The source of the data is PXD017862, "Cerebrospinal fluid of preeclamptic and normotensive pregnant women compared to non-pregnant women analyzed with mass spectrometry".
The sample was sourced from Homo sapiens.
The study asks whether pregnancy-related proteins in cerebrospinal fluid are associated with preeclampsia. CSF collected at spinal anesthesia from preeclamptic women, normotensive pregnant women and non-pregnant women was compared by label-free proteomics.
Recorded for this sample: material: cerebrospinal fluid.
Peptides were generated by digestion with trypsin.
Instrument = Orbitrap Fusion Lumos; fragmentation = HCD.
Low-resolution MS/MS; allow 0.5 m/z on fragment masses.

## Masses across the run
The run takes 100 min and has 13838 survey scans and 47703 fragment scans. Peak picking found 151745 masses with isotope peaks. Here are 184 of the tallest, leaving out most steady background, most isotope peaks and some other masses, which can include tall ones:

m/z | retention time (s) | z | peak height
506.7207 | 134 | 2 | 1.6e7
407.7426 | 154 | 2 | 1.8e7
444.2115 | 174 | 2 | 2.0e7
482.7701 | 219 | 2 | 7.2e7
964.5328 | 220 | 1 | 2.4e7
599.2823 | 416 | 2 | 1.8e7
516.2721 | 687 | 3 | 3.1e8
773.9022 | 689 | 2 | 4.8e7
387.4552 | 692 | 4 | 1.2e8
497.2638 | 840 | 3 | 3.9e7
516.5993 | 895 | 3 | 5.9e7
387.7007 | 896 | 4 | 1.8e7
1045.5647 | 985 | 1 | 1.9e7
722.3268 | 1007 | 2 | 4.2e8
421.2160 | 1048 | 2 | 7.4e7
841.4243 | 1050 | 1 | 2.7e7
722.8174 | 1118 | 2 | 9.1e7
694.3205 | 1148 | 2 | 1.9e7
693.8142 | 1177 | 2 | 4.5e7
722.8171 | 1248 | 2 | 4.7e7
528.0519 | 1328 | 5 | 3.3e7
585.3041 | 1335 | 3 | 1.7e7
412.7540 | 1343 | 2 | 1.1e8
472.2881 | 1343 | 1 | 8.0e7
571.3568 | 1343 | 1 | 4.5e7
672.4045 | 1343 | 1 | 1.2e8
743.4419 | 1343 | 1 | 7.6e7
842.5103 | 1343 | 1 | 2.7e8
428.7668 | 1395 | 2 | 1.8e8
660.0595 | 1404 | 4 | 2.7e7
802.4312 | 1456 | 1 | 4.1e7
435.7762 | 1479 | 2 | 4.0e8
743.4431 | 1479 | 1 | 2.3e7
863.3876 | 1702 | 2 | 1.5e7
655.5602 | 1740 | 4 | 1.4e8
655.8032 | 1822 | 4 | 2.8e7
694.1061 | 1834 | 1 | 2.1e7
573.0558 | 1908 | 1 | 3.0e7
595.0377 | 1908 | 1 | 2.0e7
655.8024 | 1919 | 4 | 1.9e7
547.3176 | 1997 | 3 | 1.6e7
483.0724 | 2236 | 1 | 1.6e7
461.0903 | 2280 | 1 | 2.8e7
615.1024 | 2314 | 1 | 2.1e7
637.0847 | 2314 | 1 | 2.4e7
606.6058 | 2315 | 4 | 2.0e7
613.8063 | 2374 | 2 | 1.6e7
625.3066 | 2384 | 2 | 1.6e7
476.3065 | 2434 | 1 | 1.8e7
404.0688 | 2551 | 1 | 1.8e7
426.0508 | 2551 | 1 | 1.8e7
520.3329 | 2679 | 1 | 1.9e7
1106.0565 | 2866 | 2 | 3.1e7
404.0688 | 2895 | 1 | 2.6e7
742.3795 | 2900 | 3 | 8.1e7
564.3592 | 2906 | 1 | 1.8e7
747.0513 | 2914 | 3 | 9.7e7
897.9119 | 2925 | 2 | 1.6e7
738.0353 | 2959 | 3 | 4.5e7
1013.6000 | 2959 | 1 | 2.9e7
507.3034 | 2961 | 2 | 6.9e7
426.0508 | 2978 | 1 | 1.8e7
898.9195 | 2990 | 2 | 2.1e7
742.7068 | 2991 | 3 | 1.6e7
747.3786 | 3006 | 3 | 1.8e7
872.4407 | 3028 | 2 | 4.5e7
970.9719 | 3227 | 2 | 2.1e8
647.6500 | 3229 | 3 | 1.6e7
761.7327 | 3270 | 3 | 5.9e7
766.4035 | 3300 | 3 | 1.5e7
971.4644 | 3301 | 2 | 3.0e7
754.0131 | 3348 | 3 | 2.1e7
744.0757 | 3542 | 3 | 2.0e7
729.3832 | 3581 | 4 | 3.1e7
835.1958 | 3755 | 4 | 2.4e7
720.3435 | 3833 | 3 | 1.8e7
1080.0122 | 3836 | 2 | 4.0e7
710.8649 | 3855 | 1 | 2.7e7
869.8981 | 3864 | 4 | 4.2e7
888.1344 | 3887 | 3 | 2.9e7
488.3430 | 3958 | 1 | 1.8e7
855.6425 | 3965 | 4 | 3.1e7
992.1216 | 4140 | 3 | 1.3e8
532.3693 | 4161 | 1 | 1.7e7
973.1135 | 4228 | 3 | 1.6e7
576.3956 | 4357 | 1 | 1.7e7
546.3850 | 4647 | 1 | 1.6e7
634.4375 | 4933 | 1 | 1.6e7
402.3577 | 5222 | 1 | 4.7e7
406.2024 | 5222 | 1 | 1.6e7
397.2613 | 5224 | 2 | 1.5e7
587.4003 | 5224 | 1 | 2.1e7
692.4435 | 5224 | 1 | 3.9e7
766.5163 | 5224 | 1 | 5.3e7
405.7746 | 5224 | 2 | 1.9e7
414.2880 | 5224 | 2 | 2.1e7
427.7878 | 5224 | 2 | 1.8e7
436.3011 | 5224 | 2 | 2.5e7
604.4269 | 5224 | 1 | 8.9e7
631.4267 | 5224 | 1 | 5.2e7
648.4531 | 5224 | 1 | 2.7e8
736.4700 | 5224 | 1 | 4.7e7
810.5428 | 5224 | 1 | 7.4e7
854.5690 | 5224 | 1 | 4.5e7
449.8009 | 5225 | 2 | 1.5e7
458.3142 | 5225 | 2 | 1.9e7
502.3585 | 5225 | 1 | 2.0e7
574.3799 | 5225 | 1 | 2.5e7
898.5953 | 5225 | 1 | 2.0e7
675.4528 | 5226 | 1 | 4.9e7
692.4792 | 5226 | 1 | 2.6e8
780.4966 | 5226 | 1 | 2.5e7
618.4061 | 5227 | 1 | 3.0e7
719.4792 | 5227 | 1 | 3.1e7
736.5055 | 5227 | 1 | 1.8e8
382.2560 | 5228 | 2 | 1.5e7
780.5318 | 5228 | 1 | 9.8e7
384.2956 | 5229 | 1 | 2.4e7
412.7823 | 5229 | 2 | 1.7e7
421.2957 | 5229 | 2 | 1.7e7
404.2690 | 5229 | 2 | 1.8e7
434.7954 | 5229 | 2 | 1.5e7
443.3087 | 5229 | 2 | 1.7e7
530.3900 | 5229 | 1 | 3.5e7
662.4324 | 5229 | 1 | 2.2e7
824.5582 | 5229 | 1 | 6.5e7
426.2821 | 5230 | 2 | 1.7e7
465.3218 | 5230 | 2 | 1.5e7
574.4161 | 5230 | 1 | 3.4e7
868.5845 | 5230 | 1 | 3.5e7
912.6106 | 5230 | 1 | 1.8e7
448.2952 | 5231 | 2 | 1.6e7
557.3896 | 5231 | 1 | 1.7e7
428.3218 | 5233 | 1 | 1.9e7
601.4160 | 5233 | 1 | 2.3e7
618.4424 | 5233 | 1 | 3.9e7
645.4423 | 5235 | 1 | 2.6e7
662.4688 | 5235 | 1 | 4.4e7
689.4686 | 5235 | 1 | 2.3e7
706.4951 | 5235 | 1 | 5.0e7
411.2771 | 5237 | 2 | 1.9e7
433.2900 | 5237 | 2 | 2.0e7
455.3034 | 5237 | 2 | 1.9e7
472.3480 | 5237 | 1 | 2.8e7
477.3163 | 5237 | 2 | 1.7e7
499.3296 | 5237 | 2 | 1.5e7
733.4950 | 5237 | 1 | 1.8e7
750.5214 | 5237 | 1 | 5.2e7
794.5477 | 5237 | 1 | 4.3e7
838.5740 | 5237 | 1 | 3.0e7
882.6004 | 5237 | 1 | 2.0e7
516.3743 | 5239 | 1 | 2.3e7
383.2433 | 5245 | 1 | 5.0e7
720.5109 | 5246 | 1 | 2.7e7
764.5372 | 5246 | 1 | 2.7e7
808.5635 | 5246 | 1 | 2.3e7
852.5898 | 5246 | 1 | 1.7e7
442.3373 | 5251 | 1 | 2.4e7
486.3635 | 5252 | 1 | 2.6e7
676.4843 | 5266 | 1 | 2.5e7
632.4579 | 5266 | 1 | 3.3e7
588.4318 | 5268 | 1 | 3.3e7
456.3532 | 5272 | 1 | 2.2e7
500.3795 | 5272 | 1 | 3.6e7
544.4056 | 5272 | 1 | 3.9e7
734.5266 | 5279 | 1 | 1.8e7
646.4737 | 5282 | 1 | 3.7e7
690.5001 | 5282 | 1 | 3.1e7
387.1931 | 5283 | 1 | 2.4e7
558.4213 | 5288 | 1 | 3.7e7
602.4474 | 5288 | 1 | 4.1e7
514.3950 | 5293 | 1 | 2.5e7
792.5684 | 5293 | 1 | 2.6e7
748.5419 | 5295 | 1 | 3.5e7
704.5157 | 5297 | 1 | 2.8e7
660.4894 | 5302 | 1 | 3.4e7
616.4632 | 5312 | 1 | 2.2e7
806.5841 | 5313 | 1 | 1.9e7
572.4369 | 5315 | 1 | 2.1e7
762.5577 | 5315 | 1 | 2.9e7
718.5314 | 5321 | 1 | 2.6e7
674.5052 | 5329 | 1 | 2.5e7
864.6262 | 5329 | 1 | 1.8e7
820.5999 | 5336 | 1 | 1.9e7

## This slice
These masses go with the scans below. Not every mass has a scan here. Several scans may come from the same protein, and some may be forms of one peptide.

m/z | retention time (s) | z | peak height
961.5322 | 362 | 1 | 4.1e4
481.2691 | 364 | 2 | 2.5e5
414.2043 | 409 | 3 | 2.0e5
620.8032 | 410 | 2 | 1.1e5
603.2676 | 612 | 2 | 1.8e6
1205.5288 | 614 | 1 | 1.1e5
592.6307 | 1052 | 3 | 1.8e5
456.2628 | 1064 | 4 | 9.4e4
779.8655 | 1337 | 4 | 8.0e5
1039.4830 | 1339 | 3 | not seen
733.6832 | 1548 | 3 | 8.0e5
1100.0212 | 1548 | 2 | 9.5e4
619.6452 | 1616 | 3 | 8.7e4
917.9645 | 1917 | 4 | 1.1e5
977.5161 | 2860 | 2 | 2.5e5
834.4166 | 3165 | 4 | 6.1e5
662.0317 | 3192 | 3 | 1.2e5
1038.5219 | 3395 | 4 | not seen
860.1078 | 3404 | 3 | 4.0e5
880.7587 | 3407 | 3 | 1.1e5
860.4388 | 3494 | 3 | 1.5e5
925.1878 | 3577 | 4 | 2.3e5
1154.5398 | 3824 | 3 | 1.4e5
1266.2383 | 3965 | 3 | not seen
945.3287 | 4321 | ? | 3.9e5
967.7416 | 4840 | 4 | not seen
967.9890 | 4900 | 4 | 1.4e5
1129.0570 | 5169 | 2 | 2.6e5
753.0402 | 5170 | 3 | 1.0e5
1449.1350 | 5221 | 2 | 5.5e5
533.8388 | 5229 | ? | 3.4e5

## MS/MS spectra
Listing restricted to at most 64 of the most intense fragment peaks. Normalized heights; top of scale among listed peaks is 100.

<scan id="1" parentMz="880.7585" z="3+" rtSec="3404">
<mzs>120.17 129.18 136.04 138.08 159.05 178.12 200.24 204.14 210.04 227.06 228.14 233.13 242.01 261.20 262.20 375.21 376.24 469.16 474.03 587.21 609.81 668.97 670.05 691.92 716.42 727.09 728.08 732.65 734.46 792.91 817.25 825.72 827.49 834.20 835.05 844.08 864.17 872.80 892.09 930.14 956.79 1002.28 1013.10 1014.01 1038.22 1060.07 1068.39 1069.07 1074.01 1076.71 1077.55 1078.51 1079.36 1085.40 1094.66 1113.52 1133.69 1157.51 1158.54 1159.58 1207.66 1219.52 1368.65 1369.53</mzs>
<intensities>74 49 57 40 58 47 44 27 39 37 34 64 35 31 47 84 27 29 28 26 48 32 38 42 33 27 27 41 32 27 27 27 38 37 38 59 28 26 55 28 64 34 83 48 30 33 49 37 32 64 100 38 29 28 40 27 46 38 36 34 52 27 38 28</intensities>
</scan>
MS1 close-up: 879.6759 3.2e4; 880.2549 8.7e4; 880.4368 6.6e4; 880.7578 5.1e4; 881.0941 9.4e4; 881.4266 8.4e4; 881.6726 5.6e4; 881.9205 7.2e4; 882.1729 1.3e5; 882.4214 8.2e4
Proposed peptide: IFNIQLEDEGIYEC(cam)EAENIRGK (prob. 99%)
Marked peaks: 204.14 y_2 +GK, 587.21 y_5 +NIR, 716.42 y_6 +E, 1076.71 y_9 +C(cam)EA, 1368.65 y_11 +YE, 834.20 y_14^2+ +EGI, 892.09 y_15^2+ +D, 956.79 y_16^2+ +E, 1013.10 y_17^2+ +L, 1133.69 y_19^2+ +IQ, 261.20 b_2 +IF, 375.21 b_3 +N, 1219.52 b_20^2+, 129.18 y_1-18, 1085.40 b_9-17, 233.13 a_2, 825.72 y_14-18^2+ or y_14-17^2+, 120.17 imm. F, 136.04 imm. Y, 376.24 b_3 isotope, 1369.53 y_11 isotope

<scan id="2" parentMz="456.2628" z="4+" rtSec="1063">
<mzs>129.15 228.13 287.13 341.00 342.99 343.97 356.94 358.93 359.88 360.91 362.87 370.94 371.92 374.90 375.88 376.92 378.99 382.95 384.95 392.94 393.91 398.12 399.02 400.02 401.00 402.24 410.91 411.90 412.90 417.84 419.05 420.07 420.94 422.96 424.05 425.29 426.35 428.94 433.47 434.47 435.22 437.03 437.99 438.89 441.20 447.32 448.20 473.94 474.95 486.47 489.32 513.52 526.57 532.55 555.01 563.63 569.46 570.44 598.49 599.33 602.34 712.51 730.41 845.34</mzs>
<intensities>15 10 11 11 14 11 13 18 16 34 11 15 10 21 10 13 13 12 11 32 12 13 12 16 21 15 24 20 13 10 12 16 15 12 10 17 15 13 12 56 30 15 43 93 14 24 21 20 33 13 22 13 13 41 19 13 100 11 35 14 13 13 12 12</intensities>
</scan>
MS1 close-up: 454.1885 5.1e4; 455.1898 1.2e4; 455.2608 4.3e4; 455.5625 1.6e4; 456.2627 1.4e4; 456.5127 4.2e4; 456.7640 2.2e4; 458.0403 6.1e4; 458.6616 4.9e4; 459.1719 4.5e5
Proposed peptide: VQGNDISHKLQISKVR (prob. 98%)
Marked peaks: 489.32 y_4, 602.34 y_5 +I, 730.41 y_6 +Q, 486.47 y_8^2+ +KL, 555.01 y_9^2+ +H, 598.49 y_10^2+ +S, 532.55 y_14^3+, 228.13 b_2 +VQ, 712.51 y_12^2+ or y_6-18

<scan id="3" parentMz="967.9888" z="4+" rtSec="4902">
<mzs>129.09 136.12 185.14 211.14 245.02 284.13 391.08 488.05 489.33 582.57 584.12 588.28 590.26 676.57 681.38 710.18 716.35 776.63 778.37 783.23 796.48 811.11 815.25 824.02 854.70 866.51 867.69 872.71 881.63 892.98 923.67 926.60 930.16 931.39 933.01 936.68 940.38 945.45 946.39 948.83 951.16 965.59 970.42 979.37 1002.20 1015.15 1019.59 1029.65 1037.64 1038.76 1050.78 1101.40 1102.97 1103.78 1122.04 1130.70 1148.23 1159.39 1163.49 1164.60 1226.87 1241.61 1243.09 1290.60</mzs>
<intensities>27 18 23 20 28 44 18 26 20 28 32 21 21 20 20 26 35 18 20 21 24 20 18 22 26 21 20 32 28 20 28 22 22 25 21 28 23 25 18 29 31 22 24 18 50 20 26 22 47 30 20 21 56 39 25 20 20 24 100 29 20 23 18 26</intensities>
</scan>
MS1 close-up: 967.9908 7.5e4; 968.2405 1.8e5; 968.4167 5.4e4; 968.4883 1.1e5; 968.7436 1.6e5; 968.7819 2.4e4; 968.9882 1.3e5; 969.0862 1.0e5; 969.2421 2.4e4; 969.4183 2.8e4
Proposed peptide: LVKVQLSNDFDEYIMAIEQTIKSGSDEVQVGQQ(deam)R (prob. 45%) / LVKVQLSNDFDEYIMAIEQTIKSGSDEVQVGQ(deam)QR (prob. 40%)
Marked peaks, assuming the first: 489.33 y_4, 588.28 y_5 +V, 716.35 y_6 +Q, 815.25 y_7 +V, 1290.60 y_12, 945.45 y_17^2+, 1002.20 y_18^2+ +I, 1037.64 y_19^2+ +A, 1102.97 y_20^2+ +M, 1101.40 y_29^3+, 681.38 b_6, 776.63 b_13^2+, 185.14 a_2, 1241.61 b_11-18 or y_22^2+, 136.12 imm. Y

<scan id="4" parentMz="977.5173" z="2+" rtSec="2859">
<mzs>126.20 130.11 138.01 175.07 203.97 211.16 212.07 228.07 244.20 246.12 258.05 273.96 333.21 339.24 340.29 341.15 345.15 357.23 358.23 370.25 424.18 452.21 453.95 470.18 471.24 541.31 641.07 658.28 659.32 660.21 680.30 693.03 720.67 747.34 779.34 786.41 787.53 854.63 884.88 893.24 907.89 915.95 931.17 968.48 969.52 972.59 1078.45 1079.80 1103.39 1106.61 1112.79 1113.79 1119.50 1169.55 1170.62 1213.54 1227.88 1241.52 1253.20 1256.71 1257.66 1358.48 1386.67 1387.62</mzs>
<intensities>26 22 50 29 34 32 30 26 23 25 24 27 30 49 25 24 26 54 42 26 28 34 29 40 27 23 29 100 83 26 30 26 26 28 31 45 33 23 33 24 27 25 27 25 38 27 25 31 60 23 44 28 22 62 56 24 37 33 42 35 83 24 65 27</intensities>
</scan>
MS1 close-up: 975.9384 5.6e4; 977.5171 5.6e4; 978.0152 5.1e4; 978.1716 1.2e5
Proposed peptide: EKGPEGVSPSQAHLHKPR (prob. 65%)
Marked peaks: 175.07 y_1 +R, 1170.62 y_10, 1257.66 y_11 +S, 258.05 b_2 +EK, 541.31 b_5 +GPE, 680.30 b_7-17, 1078.45 b_11-18

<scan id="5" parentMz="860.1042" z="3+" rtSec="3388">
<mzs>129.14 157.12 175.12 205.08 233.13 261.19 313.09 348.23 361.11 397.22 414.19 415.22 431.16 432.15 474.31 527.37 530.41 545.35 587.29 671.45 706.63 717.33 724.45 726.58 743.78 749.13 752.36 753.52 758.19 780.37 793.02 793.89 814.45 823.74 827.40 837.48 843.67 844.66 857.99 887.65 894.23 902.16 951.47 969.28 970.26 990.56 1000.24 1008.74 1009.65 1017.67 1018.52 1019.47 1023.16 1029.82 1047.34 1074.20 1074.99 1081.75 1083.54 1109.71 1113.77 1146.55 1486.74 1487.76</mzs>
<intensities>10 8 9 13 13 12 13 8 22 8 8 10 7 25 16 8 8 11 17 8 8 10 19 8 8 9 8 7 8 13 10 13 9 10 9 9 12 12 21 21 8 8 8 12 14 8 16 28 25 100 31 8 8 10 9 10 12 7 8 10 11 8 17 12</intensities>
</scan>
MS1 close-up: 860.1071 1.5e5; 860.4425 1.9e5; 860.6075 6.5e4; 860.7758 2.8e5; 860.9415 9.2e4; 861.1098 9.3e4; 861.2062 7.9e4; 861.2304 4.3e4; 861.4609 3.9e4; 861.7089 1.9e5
Proposed peptide: TMQALPYSTVGNSNNYLHLSVLR (prob. 99%)
Marked peaks: 175.12 y_1 +R, 474.31 y_4 +SVL, 587.29 y_5 +L, 724.45 y_6 +H, 837.48 y_7 +L, 1486.74 y_13, 743.78 y_13^2+, 793.89 y_14^2+ +V, 887.65 y_16^2+ +ST, 969.28 y_17^2+ +Y, 1017.67 y_18^2+ +P, 1074.20 y_19^2+ +L, 1109.71 y_20^2+ +A, 233.13 b_2 +TM, 361.11 b_3 +Q, 432.15 b_4 +A, 545.35 b_5 +L, 1146.55 b_21^2+, 157.12 y_1-18, 414.19 b_4-18, 415.22 b_4-17, 527.37 b_5-18, 205.08 a_2, 1487.76 y_13 isotope

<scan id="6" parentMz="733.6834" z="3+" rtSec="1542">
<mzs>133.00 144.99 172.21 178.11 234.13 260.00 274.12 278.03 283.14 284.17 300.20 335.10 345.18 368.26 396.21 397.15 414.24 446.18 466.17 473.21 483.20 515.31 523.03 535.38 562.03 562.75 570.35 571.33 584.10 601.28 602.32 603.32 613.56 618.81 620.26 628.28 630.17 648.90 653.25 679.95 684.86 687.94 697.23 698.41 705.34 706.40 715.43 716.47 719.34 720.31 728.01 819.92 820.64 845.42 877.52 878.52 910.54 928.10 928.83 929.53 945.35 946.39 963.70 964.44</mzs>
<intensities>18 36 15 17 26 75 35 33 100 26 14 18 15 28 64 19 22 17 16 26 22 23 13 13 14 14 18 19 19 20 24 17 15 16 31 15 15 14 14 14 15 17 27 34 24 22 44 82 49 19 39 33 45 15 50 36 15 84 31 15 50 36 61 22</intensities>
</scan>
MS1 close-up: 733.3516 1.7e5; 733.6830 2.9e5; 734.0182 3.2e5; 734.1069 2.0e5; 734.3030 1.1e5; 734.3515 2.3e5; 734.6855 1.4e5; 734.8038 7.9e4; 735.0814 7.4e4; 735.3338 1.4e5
Proposed peptide: SGEATDGARPQALPEPMQESK (prob. 99%)
Marked peaks: 234.13 y_2 +SK, 719.34 y_6, 945.35 y_8 +PE, 819.92 y_15^2+, 877.52 y_16^2+ +D, 928.10 y_17^2+ +T, 963.70 y_18^2+ +A, 144.99 b_2 +SG, 274.12 b_3 +E, 446.18 b_5 +AT, 845.42 b_9, 571.33 b_12^2+ +PQA, 628.28 b_13^2+ +L, 345.18 b_4 or y_3-18, 473.21 y_4-18 or y_8^2+, 728.01 precursor-18^3+, 720.31 y_6 isotope, 946.39 y_8 isotope

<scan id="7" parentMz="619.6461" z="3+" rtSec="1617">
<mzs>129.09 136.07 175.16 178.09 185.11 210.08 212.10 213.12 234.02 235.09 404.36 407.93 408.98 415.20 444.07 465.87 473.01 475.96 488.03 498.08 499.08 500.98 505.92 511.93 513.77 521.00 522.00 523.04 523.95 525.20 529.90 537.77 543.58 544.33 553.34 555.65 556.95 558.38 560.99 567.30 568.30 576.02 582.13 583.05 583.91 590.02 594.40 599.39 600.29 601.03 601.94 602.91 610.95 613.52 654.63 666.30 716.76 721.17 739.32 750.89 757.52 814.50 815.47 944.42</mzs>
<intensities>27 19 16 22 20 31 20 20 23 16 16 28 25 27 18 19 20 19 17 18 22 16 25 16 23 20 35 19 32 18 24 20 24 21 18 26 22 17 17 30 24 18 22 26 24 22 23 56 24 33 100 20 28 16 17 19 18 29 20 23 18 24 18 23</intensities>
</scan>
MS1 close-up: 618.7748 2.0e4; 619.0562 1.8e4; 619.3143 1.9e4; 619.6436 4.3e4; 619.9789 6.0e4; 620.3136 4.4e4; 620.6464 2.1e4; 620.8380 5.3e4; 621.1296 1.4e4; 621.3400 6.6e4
Proposed peptide: LDKACEPGVDYVYKTR (prob. 99%)
Marked peaks: 175.16 y_1 +R, 404.36 y_3 +KT, 567.30 y_4 +Y, 666.30 y_5 +V, 944.42 y_7 +DY, 599.39 y_10^2+ +PGV, 750.89 y_13^2+ +ACE, 757.52 b_7, 814.50 b_8 +G, 407.93 b_8^2+, 739.32 b_7-18, 136.07 imm. Y

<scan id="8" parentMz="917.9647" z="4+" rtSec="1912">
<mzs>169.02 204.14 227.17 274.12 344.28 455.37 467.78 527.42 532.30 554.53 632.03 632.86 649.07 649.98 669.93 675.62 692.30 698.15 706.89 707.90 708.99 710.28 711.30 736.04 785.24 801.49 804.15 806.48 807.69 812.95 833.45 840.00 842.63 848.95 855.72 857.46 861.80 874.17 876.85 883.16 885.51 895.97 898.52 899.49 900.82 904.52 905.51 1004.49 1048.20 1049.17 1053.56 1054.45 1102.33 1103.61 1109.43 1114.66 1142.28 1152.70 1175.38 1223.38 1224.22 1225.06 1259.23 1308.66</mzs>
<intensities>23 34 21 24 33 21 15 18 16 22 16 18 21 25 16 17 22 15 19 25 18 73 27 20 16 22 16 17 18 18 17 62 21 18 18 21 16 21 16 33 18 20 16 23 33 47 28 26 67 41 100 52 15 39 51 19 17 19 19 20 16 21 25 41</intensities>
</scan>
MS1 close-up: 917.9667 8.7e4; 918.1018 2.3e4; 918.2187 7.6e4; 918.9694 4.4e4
Proposed peptide: KQ(deam)LKTLVQLPTSNMLLYYFDHEAPFGPEEMK (prob. 15%) / KQLKTLVQ(deam)LPTSNMLLYYFDHEAPFGPEEMK (prob. 10%)
Marked peaks, assuming the first: 204.14 y_3^2+ +EMK, 467.78 y_8^2+, 1109.43 y_18^2+, 1308.66 y_22^2+, 1053.56 b_9, 527.42 b_9^2+, 669.93 b_12^2+ +PTS, 1142.28 b_19^2+, 1259.23 b_21-18^2+, 840.00 b_15-18^2+ or b_21-18^3+, 848.95 b_15^2+ or y_14^2+, 1054.45 b_9 isotope

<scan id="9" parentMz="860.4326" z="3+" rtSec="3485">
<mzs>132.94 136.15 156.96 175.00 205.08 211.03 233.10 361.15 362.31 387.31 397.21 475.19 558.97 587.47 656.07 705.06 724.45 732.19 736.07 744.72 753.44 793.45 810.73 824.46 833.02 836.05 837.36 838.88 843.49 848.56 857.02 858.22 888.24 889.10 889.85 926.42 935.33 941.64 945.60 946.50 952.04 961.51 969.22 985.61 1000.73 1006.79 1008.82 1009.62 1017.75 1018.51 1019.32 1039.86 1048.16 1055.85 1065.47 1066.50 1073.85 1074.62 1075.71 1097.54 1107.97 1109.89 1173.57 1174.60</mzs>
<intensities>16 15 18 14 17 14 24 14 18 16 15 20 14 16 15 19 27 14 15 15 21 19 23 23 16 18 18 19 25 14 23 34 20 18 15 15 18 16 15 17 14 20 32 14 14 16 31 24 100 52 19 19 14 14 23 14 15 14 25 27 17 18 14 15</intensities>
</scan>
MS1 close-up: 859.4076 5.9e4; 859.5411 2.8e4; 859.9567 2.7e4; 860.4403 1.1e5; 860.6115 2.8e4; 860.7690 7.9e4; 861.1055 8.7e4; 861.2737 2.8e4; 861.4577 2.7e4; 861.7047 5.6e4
Proposed peptide: TMQALPYSTVGNSNN(deam)YLHLSVLR (prob. 30%) / TMQALPYSTVGN(deam)SNNYLHLSVLR (prob. 25%) / TMQALPYSTVGNSN(deam)NYLHLSVLR (prob. 20%) / TMQALPYSTVGNSNNYLHLSVLR with an M+1 precursor (prob. 10%)
Marked peaks, assuming the first: 175.00 y_1 +R, 387.31 y_3 +VL, 587.47 y_5 +LS, 724.45 y_6 +H, 837.36 y_7 +L, 1000.73 y_8 +Y, 744.72 y_13^2+, 888.24 y_16^2+ +STV, 969.22 y_17^2+ +Y, 1017.75 y_18^2+ +P, 1174.60 y_21^2+ +QAL, 233.10 b_2 +TM, 361.15 b_3 +Q, 205.08 a_2, 136.15 imm. Y

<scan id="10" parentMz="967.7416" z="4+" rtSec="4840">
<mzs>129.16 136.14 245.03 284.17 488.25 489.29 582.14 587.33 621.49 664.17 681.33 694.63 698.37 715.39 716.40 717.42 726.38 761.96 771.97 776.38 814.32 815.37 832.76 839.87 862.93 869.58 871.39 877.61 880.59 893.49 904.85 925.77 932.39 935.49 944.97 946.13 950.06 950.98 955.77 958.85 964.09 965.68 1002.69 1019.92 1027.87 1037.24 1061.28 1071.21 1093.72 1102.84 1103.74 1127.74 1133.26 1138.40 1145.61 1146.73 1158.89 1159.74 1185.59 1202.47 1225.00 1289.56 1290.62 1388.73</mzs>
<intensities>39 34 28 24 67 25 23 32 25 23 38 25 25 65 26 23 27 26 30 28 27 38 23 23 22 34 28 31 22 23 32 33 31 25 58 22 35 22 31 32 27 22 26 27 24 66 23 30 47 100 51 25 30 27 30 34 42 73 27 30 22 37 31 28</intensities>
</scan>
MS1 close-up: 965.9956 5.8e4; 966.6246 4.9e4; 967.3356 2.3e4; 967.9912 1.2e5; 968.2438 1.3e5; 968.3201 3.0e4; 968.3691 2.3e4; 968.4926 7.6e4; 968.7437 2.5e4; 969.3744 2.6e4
Proposed peptide: LVKVQLSNDFDEYIMAIEQTIKSGSDEVQVGQQR (prob. 90%)
Marked peaks: 488.25 y_4, 587.33 y_5 +V, 715.39 y_6 +Q, 814.32 y_7 +V, 1145.61 y_10 +SDE, 1202.47 y_11 +G, 1289.56 y_12 +S, 880.59 y_16^2+, 944.97 y_17^2+ +E, 1037.24 y_19^2+ +AI, 1102.84 y_20^2+ +M, 1158.89 y_21^2+ +I, 681.33 b_6, 1388.73 b_12, 776.38 b_13^2+ +Y, 1146.73 b_31^3+, 698.37 y_6-17, 1185.59 y_11-17, 1127.74 b_30^3+ or b_10-17, 136.14 imm. Y, 489.29 y_4 isotope, 716.40 y_6 isotope, 1290.62 y_12 isotope

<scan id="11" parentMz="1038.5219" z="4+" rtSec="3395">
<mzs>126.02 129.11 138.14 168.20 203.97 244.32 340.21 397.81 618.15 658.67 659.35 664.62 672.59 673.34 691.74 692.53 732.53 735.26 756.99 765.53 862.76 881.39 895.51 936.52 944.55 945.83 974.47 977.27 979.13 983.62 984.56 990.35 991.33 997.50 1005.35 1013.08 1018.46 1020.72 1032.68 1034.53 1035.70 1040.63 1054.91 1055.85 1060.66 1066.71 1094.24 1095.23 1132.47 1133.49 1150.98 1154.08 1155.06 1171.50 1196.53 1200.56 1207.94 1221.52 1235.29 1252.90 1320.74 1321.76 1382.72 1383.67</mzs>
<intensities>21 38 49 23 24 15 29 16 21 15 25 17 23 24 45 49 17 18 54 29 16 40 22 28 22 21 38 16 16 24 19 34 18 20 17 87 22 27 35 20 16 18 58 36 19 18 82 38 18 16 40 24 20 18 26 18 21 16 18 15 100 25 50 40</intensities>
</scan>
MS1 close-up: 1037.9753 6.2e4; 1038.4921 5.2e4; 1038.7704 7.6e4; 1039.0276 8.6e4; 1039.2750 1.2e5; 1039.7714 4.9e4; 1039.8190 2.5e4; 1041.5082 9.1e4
Proposed peptide: SC(cam)DKTHTC(cam)PPC(cam)PAPELLGGPSVFLFPPKPKDTLMISR (prob. 90%)
Marked peaks: 1060.66 y_9, 1382.72 y_12 +PPK, 765.53 y_13^2+ +F, 895.51 y_15^2+ +FL, 1094.24 y_20^2+, 1150.98 y_21^2+ +L, 1054.91 y_29^3+, 990.35 b_8, 756.99 b_13^2+, 1132.47 b_21^2+, 691.74 y_18^3+ or y_12^2+, 991.33 b_8 isotope, 1383.67 y_12 isotope

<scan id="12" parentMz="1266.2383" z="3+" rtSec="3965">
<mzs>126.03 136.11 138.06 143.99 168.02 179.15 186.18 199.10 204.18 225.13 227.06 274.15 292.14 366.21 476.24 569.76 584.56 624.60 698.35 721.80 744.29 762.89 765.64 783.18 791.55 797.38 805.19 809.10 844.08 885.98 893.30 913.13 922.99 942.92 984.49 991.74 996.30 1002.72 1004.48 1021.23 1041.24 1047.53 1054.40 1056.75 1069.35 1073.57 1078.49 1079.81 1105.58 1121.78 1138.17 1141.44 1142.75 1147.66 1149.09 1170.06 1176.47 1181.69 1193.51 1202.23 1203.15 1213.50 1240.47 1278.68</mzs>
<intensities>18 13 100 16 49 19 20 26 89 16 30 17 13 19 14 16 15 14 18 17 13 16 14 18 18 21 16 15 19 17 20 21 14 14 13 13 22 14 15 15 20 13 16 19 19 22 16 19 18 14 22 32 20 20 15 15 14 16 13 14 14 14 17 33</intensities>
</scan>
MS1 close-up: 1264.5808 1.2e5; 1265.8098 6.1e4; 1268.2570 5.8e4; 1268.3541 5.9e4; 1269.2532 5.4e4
Proposed peptide: no confident match

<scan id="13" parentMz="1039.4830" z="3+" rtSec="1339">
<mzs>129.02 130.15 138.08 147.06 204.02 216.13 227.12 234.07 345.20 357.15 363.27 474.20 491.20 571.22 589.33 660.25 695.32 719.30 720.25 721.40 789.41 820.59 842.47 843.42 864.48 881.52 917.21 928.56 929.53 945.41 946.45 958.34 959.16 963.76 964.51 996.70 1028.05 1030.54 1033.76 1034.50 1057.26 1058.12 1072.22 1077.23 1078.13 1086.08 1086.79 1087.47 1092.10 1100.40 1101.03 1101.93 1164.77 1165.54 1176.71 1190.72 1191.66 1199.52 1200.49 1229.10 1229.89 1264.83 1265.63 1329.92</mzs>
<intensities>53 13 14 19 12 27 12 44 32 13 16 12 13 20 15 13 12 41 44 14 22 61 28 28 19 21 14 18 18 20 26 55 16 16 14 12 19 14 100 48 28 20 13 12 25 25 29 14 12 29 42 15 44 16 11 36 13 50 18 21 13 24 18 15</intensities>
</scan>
Relative to scan 6, the neutral mass is about 917.40 Da heavier. Shared peaks include that scan's y_2, y_6, y_8 and y_17^2+. Shifted by that mass, divided by the ion's charge: that scan's b_13^2+ to 1086.79 (b_21^2+ here).
Proposed peptide: EDSKEAEKSGEATDGARPQ(deam)ALPEPMQESK (prob. 85%)
Marked peaks: 147.06 y_1 +K, 234.07 y_2 +S, 363.27 y_3 +E, 491.20 y_4 +Q, 719.30 y_6 +PM, 945.41 y_8 +PE, 820.59 y_15^2+, 928.56 y_17^2+ +TD, 1057.26 y_20^2+ +GEA, 1100.40 y_21^2+ +S, 1164.77 y_22^2+ +K, 1229.10 y_23^2+ +E, 1264.83 y_24^2+ +A, 958.34 y_27^3+ +SKE, 996.70 y_28^3+ +D, 589.33 b_5, 660.25 b_6 +A, 789.41 b_7 +E, 881.52 b_17^2+, 1086.79 b_21^2+, 1199.52 b_23^2+ +PE, 129.02 y_1-18, 216.13 y_2-18, 345.20 y_3-18, 474.20 y_4-17, 227.12 b_2-18, 571.22 b_5-18, 1190.72 b_11 or b_23-18^2+, 1033.76 precursor-18^3+

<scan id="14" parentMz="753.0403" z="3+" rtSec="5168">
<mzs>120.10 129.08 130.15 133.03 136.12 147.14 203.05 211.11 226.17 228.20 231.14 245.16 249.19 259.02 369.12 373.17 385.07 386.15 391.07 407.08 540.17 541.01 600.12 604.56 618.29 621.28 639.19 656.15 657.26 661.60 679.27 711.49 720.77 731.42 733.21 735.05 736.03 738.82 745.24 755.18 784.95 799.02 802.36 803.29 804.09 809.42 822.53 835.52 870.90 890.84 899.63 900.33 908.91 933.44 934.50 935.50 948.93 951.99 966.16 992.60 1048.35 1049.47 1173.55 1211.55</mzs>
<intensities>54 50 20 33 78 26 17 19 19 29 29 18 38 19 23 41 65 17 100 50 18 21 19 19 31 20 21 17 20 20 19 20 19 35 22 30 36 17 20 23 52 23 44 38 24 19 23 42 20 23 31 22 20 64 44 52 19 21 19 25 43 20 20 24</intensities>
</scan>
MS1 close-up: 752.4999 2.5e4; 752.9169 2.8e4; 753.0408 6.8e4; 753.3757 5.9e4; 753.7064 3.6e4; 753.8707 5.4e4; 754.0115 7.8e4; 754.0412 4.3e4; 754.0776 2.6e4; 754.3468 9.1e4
Proposed peptide: VQLSNDFDEYIMAIEQTIK (prob. 99%)
Marked peaks: 147.14 y_1 +K, 245.16 y_4^2+ +QTI, 618.29 y_5 +E, 731.42 y_6 +I, 802.36 y_7 +A, 933.44 y_8 +M, 228.20 b_2 +VQ, 657.26 b_6, 1048.35 b_9 +FDE, 1211.55 b_10 +Y, 948.93 b_16^2+, 129.08 y_1-18, 211.11 b_2-17, 639.19 b_6-18, 120.10 imm. F, 136.12 imm. Y, 934.50 y_8 isotope, 1049.47 b_9 isotope

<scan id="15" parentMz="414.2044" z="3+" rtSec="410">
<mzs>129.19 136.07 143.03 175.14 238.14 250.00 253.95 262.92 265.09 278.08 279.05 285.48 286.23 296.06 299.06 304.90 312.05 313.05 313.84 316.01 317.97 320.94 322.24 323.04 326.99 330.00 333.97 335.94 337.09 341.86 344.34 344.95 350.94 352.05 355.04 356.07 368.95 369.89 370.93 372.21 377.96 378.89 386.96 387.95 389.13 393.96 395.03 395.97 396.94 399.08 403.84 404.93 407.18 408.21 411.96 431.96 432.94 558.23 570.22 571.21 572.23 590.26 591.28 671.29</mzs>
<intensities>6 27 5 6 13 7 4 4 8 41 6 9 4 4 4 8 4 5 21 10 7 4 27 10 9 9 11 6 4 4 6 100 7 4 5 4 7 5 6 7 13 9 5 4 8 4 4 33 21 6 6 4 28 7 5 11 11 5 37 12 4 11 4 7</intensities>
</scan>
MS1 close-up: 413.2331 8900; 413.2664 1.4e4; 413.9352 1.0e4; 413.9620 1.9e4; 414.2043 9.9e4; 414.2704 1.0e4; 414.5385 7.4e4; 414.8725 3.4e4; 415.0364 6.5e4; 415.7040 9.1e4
Proposed peptide: KKDEGLYECR (prob. 99%)
Marked peaks: 175.14 y_1 +R, 278.08 y_2 +C, 407.18 y_3 +E, 570.22 y_4 +Y, 372.21 b_3 +KKD, 558.23 b_5 +EG, 671.29 b_6 +L, 136.07 imm. Y, 408.21 y_3 isotope, 571.21 y_4 isotope

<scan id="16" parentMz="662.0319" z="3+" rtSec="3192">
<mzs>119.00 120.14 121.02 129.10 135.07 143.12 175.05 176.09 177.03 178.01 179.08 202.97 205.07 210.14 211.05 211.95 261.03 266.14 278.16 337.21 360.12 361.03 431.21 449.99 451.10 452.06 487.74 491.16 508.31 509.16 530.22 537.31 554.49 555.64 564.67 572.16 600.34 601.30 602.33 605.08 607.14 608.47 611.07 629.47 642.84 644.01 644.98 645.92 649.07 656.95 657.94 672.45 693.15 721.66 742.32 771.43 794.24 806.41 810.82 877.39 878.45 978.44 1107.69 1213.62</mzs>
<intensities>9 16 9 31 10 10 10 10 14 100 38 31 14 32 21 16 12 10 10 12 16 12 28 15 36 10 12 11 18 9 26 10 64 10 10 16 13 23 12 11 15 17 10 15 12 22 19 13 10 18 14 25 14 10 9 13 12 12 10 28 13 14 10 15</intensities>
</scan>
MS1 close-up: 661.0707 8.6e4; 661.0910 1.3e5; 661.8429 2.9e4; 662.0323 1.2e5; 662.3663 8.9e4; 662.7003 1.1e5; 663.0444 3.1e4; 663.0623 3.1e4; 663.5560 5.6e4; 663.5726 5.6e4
Proposed peptide: LAACGPPPVAPPAAVAAVAGGAR (prob. 90%)
Marked peaks: 175.05 y_1 +R, 360.12 y_4 +GGA, 431.21 y_5 +A, 530.22 y_6 +V, 601.30 y_7 +A, 672.45 y_8 +A, 771.43 y_9 +V, 1107.69 y_13, 554.49 y_13^2+, 806.41 b_9, 877.39 b_10 +A, 487.74 b_11^2+ +P, 1213.62 b_14 +PAA, 656.95 b_15^2+ +V, 602.33 y_7 isotope, 878.45 b_10 isotope

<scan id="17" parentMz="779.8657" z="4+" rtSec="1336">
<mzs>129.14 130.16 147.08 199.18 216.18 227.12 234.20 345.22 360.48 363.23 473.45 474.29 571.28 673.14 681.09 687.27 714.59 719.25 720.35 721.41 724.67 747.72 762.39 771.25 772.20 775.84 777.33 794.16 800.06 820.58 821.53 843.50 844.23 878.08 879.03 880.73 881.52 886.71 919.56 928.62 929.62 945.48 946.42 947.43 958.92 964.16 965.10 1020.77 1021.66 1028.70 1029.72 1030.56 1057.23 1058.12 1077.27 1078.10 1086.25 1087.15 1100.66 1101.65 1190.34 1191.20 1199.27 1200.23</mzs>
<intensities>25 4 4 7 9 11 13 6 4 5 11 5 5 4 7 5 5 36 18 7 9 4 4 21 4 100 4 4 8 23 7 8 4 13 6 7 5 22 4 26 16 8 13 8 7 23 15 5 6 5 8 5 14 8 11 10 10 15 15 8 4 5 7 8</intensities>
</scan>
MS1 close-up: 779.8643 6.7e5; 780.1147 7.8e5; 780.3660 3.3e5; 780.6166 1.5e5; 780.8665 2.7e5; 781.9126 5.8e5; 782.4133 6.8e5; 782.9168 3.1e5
Same neutral mass as scan 13, at another charge and at about the same time. A modification may sit on another residue here, which would move the fragments between the two sites. Recurring here: scan 13's b_23^2+, y_1, y_2, y_3, y_15^2+, y_17^2+, y_20^2+ and y_21^2+.
Proposed peptide: EDSKEAEKSGEATDGARPQALPEPMQ(deam)ESK (prob. 55%) / EDSKEAEKSGEATDGARPQ(deam)ALPEPMQESK (prob. 35%)
Marked peaks, assuming the first: 147.08 y_1 +K, 234.20 y_2 +S, 363.23 y_3 +E, 946.42 y_8, 820.58 y_15^2+, 878.08 y_16^2+ +D, 928.62 y_17^2+ +T, 964.16 y_18^2+ +A, 1028.70 y_19^2+ +E, 1057.23 y_20^2+ +G, 1100.66 y_21^2+ +S, 886.71 y_25^3+, 1029.72 b_20^2+, 1086.25 b_21^2+ +L, 724.67 b_21^3+, 1199.27 b_23^2+ +PE, 800.06 b_23^3+, 129.14 y_1-18, 216.18 y_2-18, 345.22 y_3-18, 227.12 b_2-18, 571.28 b_5-18, 1077.27 b_21-18^2+, 947.43 y_8 isotope

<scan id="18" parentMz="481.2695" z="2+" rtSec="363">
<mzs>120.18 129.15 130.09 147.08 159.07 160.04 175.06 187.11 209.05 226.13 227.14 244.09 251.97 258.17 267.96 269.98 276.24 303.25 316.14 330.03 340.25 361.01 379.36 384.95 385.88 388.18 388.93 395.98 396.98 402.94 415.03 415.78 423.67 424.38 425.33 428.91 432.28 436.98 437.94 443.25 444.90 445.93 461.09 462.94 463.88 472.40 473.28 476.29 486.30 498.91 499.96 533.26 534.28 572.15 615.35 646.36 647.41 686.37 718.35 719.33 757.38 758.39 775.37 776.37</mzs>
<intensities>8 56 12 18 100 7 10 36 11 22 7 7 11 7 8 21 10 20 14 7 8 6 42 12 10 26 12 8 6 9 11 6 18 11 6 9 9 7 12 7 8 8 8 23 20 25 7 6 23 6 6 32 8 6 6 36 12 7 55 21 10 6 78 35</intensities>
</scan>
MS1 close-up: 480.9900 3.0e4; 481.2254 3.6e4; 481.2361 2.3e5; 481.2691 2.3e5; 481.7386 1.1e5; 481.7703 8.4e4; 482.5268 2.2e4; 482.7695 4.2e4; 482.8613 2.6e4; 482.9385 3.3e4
Proposed peptide: SVQ(deam)LTEKR (prob. 99%)
Marked peaks: 175.06 y_1 +R, 303.25 y_2 +K, 432.28 y_3 +E, 533.26 y_4 +T, 646.36 y_5 +L, 775.37 y_6 +Q(deam), 388.18 y_6^2+, 437.94 y_7^2+ +V, 187.11 b_2 +SV, 316.14 b_3 +Q(deam), 258.17 y_4-18^2+, 757.38 y_6-18, 159.07 a_2, 472.40 precursor-18^2+, 534.28 y_4 isotope, 647.41 y_5 isotope, 776.37 y_6 isotope

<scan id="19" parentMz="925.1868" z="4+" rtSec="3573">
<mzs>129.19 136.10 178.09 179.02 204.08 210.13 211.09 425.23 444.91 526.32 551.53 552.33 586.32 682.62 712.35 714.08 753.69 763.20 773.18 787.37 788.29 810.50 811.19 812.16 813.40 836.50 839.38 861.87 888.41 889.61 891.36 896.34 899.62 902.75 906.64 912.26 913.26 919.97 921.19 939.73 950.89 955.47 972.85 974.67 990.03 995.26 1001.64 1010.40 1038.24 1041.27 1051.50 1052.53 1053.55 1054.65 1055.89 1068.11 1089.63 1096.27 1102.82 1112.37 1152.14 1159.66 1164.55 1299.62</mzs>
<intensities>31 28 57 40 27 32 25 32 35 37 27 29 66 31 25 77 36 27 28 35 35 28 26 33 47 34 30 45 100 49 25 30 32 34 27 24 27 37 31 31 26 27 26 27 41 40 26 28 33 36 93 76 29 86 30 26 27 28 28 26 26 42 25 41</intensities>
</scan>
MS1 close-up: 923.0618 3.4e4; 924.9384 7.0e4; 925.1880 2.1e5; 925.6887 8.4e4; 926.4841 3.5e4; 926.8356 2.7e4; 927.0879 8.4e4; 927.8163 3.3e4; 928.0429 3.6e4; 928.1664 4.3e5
Proposed peptide: YGHGVSEEDKGFGPIFEEQPIN(deam)TIYPEESLEGK with an M+1 precursor (prob. 55%) / YGHGVSEEDKGFGPIFEEQ(deam)PINTIYPEESLEGK with an M+1 precursor (prob. 35%)
Marked peaks, assuming the first: 204.08 y_2 +GK, 888.41 y_8, 444.91 y_8^2+, 1051.50 y_9 +Y, 526.32 y_9^2+, 1164.55 y_10 +I, 682.62 b_13^2+, 787.37 b_15^2+ +PI, 1102.82 b_20^2+, 129.19 y_1-18, 712.35 b_7-18, 773.18 b_21^3+ or y_7-18, 990.03 b_18^2+ or y_26^3+, 136.10 imm. Y, 1052.53 y_9 isotope

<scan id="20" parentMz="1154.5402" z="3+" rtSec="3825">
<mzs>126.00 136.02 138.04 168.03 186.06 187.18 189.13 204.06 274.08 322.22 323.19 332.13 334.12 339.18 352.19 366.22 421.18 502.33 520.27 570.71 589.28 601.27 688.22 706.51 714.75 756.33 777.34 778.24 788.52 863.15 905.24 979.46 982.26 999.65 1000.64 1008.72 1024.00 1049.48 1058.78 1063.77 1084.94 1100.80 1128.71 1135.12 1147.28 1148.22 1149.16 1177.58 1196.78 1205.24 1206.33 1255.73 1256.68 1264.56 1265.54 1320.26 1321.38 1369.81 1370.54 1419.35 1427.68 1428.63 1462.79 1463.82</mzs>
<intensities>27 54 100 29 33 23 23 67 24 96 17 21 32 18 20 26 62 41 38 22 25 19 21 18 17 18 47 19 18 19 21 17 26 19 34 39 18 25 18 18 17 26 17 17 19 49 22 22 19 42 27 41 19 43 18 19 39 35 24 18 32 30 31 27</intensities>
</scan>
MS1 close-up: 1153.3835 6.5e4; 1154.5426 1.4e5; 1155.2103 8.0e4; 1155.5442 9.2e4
Proposed peptide: STYSVSVVETDYDQYALLYSQGSKGPGEDFR (prob. 99%)
Marked peaks: 322.22 y_2 +FR, 777.34 y_7, 1049.48 y_10 +GSK, 1177.58 y_11 +Q, 589.28 y_11^2+, 1264.56 y_12 +S, 1427.68 y_13 +Y, 863.15 y_16^2+ +ALL, 1205.24 y_21^2+, 1255.73 y_22^2+ +T, 1320.26 y_23^2+ +E, 1369.81 y_24^2+ +V, 1419.35 y_25^2+ +V, 1462.79 y_26^2+ +S, 189.13 b_2 +ST, 352.19 b_3 +Y, 999.65 y_18-18^2+, 334.12 b_3-18, 421.18 b_4-18, 520.27 b_5-18, 905.24 b_16^2+ or y_8, 1008.72 y_18^2+ or y_27^3+, 136.02 imm. Y, 778.24 y_7 isotope, 1265.54 y_12 isotope

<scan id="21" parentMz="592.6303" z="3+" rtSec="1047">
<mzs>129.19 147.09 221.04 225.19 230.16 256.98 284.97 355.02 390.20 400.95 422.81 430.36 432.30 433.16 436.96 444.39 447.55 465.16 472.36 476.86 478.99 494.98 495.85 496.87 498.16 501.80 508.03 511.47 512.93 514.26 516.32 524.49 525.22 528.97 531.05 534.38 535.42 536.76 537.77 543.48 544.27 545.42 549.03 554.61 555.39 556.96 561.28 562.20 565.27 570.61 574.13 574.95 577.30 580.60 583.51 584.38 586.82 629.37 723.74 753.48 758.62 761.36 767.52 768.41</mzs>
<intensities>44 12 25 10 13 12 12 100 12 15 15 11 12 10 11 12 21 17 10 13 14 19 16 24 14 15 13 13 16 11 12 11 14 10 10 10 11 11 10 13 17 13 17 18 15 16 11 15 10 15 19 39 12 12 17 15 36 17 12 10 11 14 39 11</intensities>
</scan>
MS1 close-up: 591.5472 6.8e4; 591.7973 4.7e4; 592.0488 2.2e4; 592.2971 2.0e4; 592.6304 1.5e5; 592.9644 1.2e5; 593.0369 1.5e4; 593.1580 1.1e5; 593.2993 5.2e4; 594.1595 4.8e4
Proposed peptide: GGKSGELEQEEERLSK (prob. 90%)
Marked peaks: 147.09 y_1 +K, 761.36 y_6, 767.52 y_13^2+, 516.32 b_6, 629.37 b_7 +L, 129.19 y_1-18, 586.82 precursor-18^3+

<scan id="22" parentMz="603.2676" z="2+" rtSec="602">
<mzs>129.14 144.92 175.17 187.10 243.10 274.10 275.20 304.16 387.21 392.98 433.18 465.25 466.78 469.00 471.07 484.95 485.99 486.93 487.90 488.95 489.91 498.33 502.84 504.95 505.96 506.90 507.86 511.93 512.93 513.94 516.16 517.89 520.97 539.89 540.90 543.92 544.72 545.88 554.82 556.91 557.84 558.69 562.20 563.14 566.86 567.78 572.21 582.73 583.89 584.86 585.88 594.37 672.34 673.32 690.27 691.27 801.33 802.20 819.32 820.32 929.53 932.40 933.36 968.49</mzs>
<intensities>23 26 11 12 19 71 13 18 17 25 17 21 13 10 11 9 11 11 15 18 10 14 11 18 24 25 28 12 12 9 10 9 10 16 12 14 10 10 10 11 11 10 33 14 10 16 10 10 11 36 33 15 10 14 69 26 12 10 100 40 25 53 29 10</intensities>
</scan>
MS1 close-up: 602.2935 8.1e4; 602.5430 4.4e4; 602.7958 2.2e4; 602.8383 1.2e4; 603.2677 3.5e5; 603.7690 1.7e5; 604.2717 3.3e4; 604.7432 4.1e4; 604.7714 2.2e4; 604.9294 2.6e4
Proposed peptide: SGELEQEEER (prob. 99%)
Marked peaks: 175.17 y_1 +R, 304.16 y_2 +E, 433.18 y_3 +E, 562.20 y_4 +E, 690.27 y_5 +Q, 819.32 y_6 +E, 932.40 y_7 +L, 466.78 y_7^2+, 144.92 b_2 +SG, 274.10 b_3 +E, 387.21 b_4 +L, 516.16 b_5 +E, 801.33 y_6-18, 594.37 precursor-18^2+, 563.14 y_4 isotope, 691.27 y_5 isotope, 820.32 y_6 isotope, 933.36 y_7 isotope

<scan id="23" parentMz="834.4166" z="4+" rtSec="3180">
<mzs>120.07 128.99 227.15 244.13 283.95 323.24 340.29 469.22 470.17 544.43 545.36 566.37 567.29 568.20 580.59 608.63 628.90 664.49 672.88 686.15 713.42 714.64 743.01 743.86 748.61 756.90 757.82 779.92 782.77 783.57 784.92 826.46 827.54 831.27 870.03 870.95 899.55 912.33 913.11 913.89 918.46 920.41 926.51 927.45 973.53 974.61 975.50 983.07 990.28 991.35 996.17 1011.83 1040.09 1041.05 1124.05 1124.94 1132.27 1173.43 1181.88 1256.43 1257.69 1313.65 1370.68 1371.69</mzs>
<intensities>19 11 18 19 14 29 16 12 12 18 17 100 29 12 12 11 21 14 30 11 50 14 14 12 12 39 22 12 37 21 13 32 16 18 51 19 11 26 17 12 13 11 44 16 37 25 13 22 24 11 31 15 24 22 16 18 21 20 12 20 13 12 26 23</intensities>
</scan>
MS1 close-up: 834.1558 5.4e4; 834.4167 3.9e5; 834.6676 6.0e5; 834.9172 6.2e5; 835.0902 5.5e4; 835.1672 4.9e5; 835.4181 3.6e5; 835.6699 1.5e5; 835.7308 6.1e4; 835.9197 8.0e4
Relative to scan 11, the neutral mass is about 816.42 Da lighter. Recurring here: scan 11's b_8, b_13^2+ and b_21^2+. Shifted by that mass, divided by the ion's charge: that scan's y_9 to 244.13 (y_2 here), y_12 to 566.37 (y_5 here), y_29^3+ to 782.77 (y_22^3+ here).
Proposed peptide: SC(cam)DKTHTC(cam)PPC(cam)PAPELLGGPSVFLFPPKPK (prob. 99%)
Marked peaks: 244.13 y_2 +PK, 469.22 y_4 +PK, 566.37 y_5 +P, 713.42 y_6 +F, 826.46 y_7 +L, 973.53 y_8 +F, 628.90 y_11^2+ +PSV, 1313.65 y_12 +G, 1370.68 y_13 +G, 912.33 y_17^2+, 608.63 y_17^3+, 996.17 y_19^2+ +PA, 1124.94 y_21^2+ +PC(cam), 782.77 y_22^3+ +P, 990.28 b_8, 544.43 b_9^2+ +P, 672.88 b_11^2+ +PC(cam), 756.90 b_13^2+ +PA, 870.03 b_15^2+ +PE, 926.51 b_16^2+ +L, 983.07 b_17^2+ +L, 1040.09 b_19^2+ +GG, 1132.27 b_21^2+ +PS, 120.07 imm. F, 567.29 y_5 isotope, 827.54 y_7 isotope, 974.61 y_8 isotope, 991.35 b_8 isotope, 1371.69 y_13 isotope

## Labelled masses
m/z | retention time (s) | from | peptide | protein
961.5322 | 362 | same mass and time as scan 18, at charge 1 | SVQ(deam)LTEKR | C3
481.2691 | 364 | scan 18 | SVQ(deam)LTEKR | C3
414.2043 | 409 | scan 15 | KKDEGLYECR | VSTM2A
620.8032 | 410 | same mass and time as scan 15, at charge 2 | KKDEGLYECR | VSTM2A
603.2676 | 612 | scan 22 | SGELEQEEER | CHGA
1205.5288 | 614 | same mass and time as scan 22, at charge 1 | SGELEQEEER | CHGA
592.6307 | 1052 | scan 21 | GGKSGELEQEEERLSK | CHGA
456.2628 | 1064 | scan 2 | VQGNDISHKLQISKVR | VSTM2A
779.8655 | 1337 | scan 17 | EDSKEAEKSGEATDGARPQALPEPMQ(deam)ESK (site uncertain) | CHGA
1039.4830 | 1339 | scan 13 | EDSKEAEKSGEATDGARPQ(deam)ALPEPMQESK | CHGA
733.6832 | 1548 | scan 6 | SGEATDGARPQALPEPMQESK | CHGA
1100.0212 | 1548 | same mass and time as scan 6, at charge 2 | SGEATDGARPQALPEPMQESK | CHGA
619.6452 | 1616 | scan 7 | LDKACEPGVDYVYKTR | C3
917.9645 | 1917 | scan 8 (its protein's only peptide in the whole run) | KQ(deam)LKTLVQLPTSNMLLYYFDHEAPFGPEEMK (only a guess) | TBCEL, if the peptide is right (rests on one peptide)
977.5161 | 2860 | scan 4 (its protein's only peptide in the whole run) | EKGPEGVSPSQAHLHKPR (uncertain) | MAPK15, if the peptide is right (rests on one peptide)
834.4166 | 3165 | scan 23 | SC(cam)DKTHTC(cam)PPC(cam)PAPELLGGPSVFLFPPKPK | Immunoglobulin gamma-1 heavy chain (P0DOX5) (or a close relative)
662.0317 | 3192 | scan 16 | LAACGPPPVAPPAAVAAVAGGAR | IGFBP2
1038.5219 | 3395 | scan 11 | SC(cam)DKTHTC(cam)PPC(cam)PAPELLGGPSVFLFPPKPKDTLMISR | Immunoglobulin gamma-1 heavy chain (P0DOX5) (or a close relative)
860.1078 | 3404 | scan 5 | TMQALPYSTVGNSNNYLHLSVLR | C3
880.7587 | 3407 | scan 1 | IFNIQLEDEGIYEC(cam)EAENIRGK | CNTN1
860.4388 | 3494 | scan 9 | TMQALPYSTVGNSNN(deam)YLHLSVLR (modification uncertain) | C3
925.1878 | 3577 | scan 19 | YGHGVSEEDKGFGPIFEEQPIN(deam)TIYPEESLEGK with an M+1 precursor (uncertain) | CNTN1
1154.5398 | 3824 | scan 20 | STYSVSVVETDYDQYALLYSQGSKGPGEDFR | PTGDS
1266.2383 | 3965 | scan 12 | unassigned | -
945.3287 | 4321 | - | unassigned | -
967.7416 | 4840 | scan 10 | LVKVQLSNDFDEYIMAIEQTIKSGSDEVQVGQQR | C3
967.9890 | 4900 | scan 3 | LVKVQLSNDFDEYIMAIEQTIKSGSDEVQVGQQ(deam)R (site uncertain) | C3
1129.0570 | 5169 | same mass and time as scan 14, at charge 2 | VQLSNDFDEYIMAIEQTIK | C3
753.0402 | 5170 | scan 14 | VQLSNDFDEYIMAIEQTIK | C3
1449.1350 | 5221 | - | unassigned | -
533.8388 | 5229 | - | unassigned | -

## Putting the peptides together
- Scans 1 and 19: 2 peptides of Contactin-1 (CNTN1, Q12860). These scans cover residues 28-60 and 297-318 of its 1018 residues.
- Scans 2 and 15: 2 peptides of V-set and transmembrane domain-containing protein 2A (VSTM2A, Q8TAG5). These scans cover residues 103-128 of its 236 residues.
- Scans 3, 5, 7, 9, 10, 14 and 18: 5 peptides of Complement C3 (C3, P01024). These scans cover residues 440-462, 672-679 and 1533-1582 of its 1663 residues.
- Scans 6, 13, 17, 21 and 22: 4 peptides of Chromogranin-A (CHGA, P10645). These scans cover residues 134-162 and 319-334 of its 457 residues.
- Scans 11 and 23: 2 peptides of Immunoglobulin gamma-1 heavy chain (P0DOX5). These scans cover residues 221-257 of its 449 residues. Each could also come from a close relative.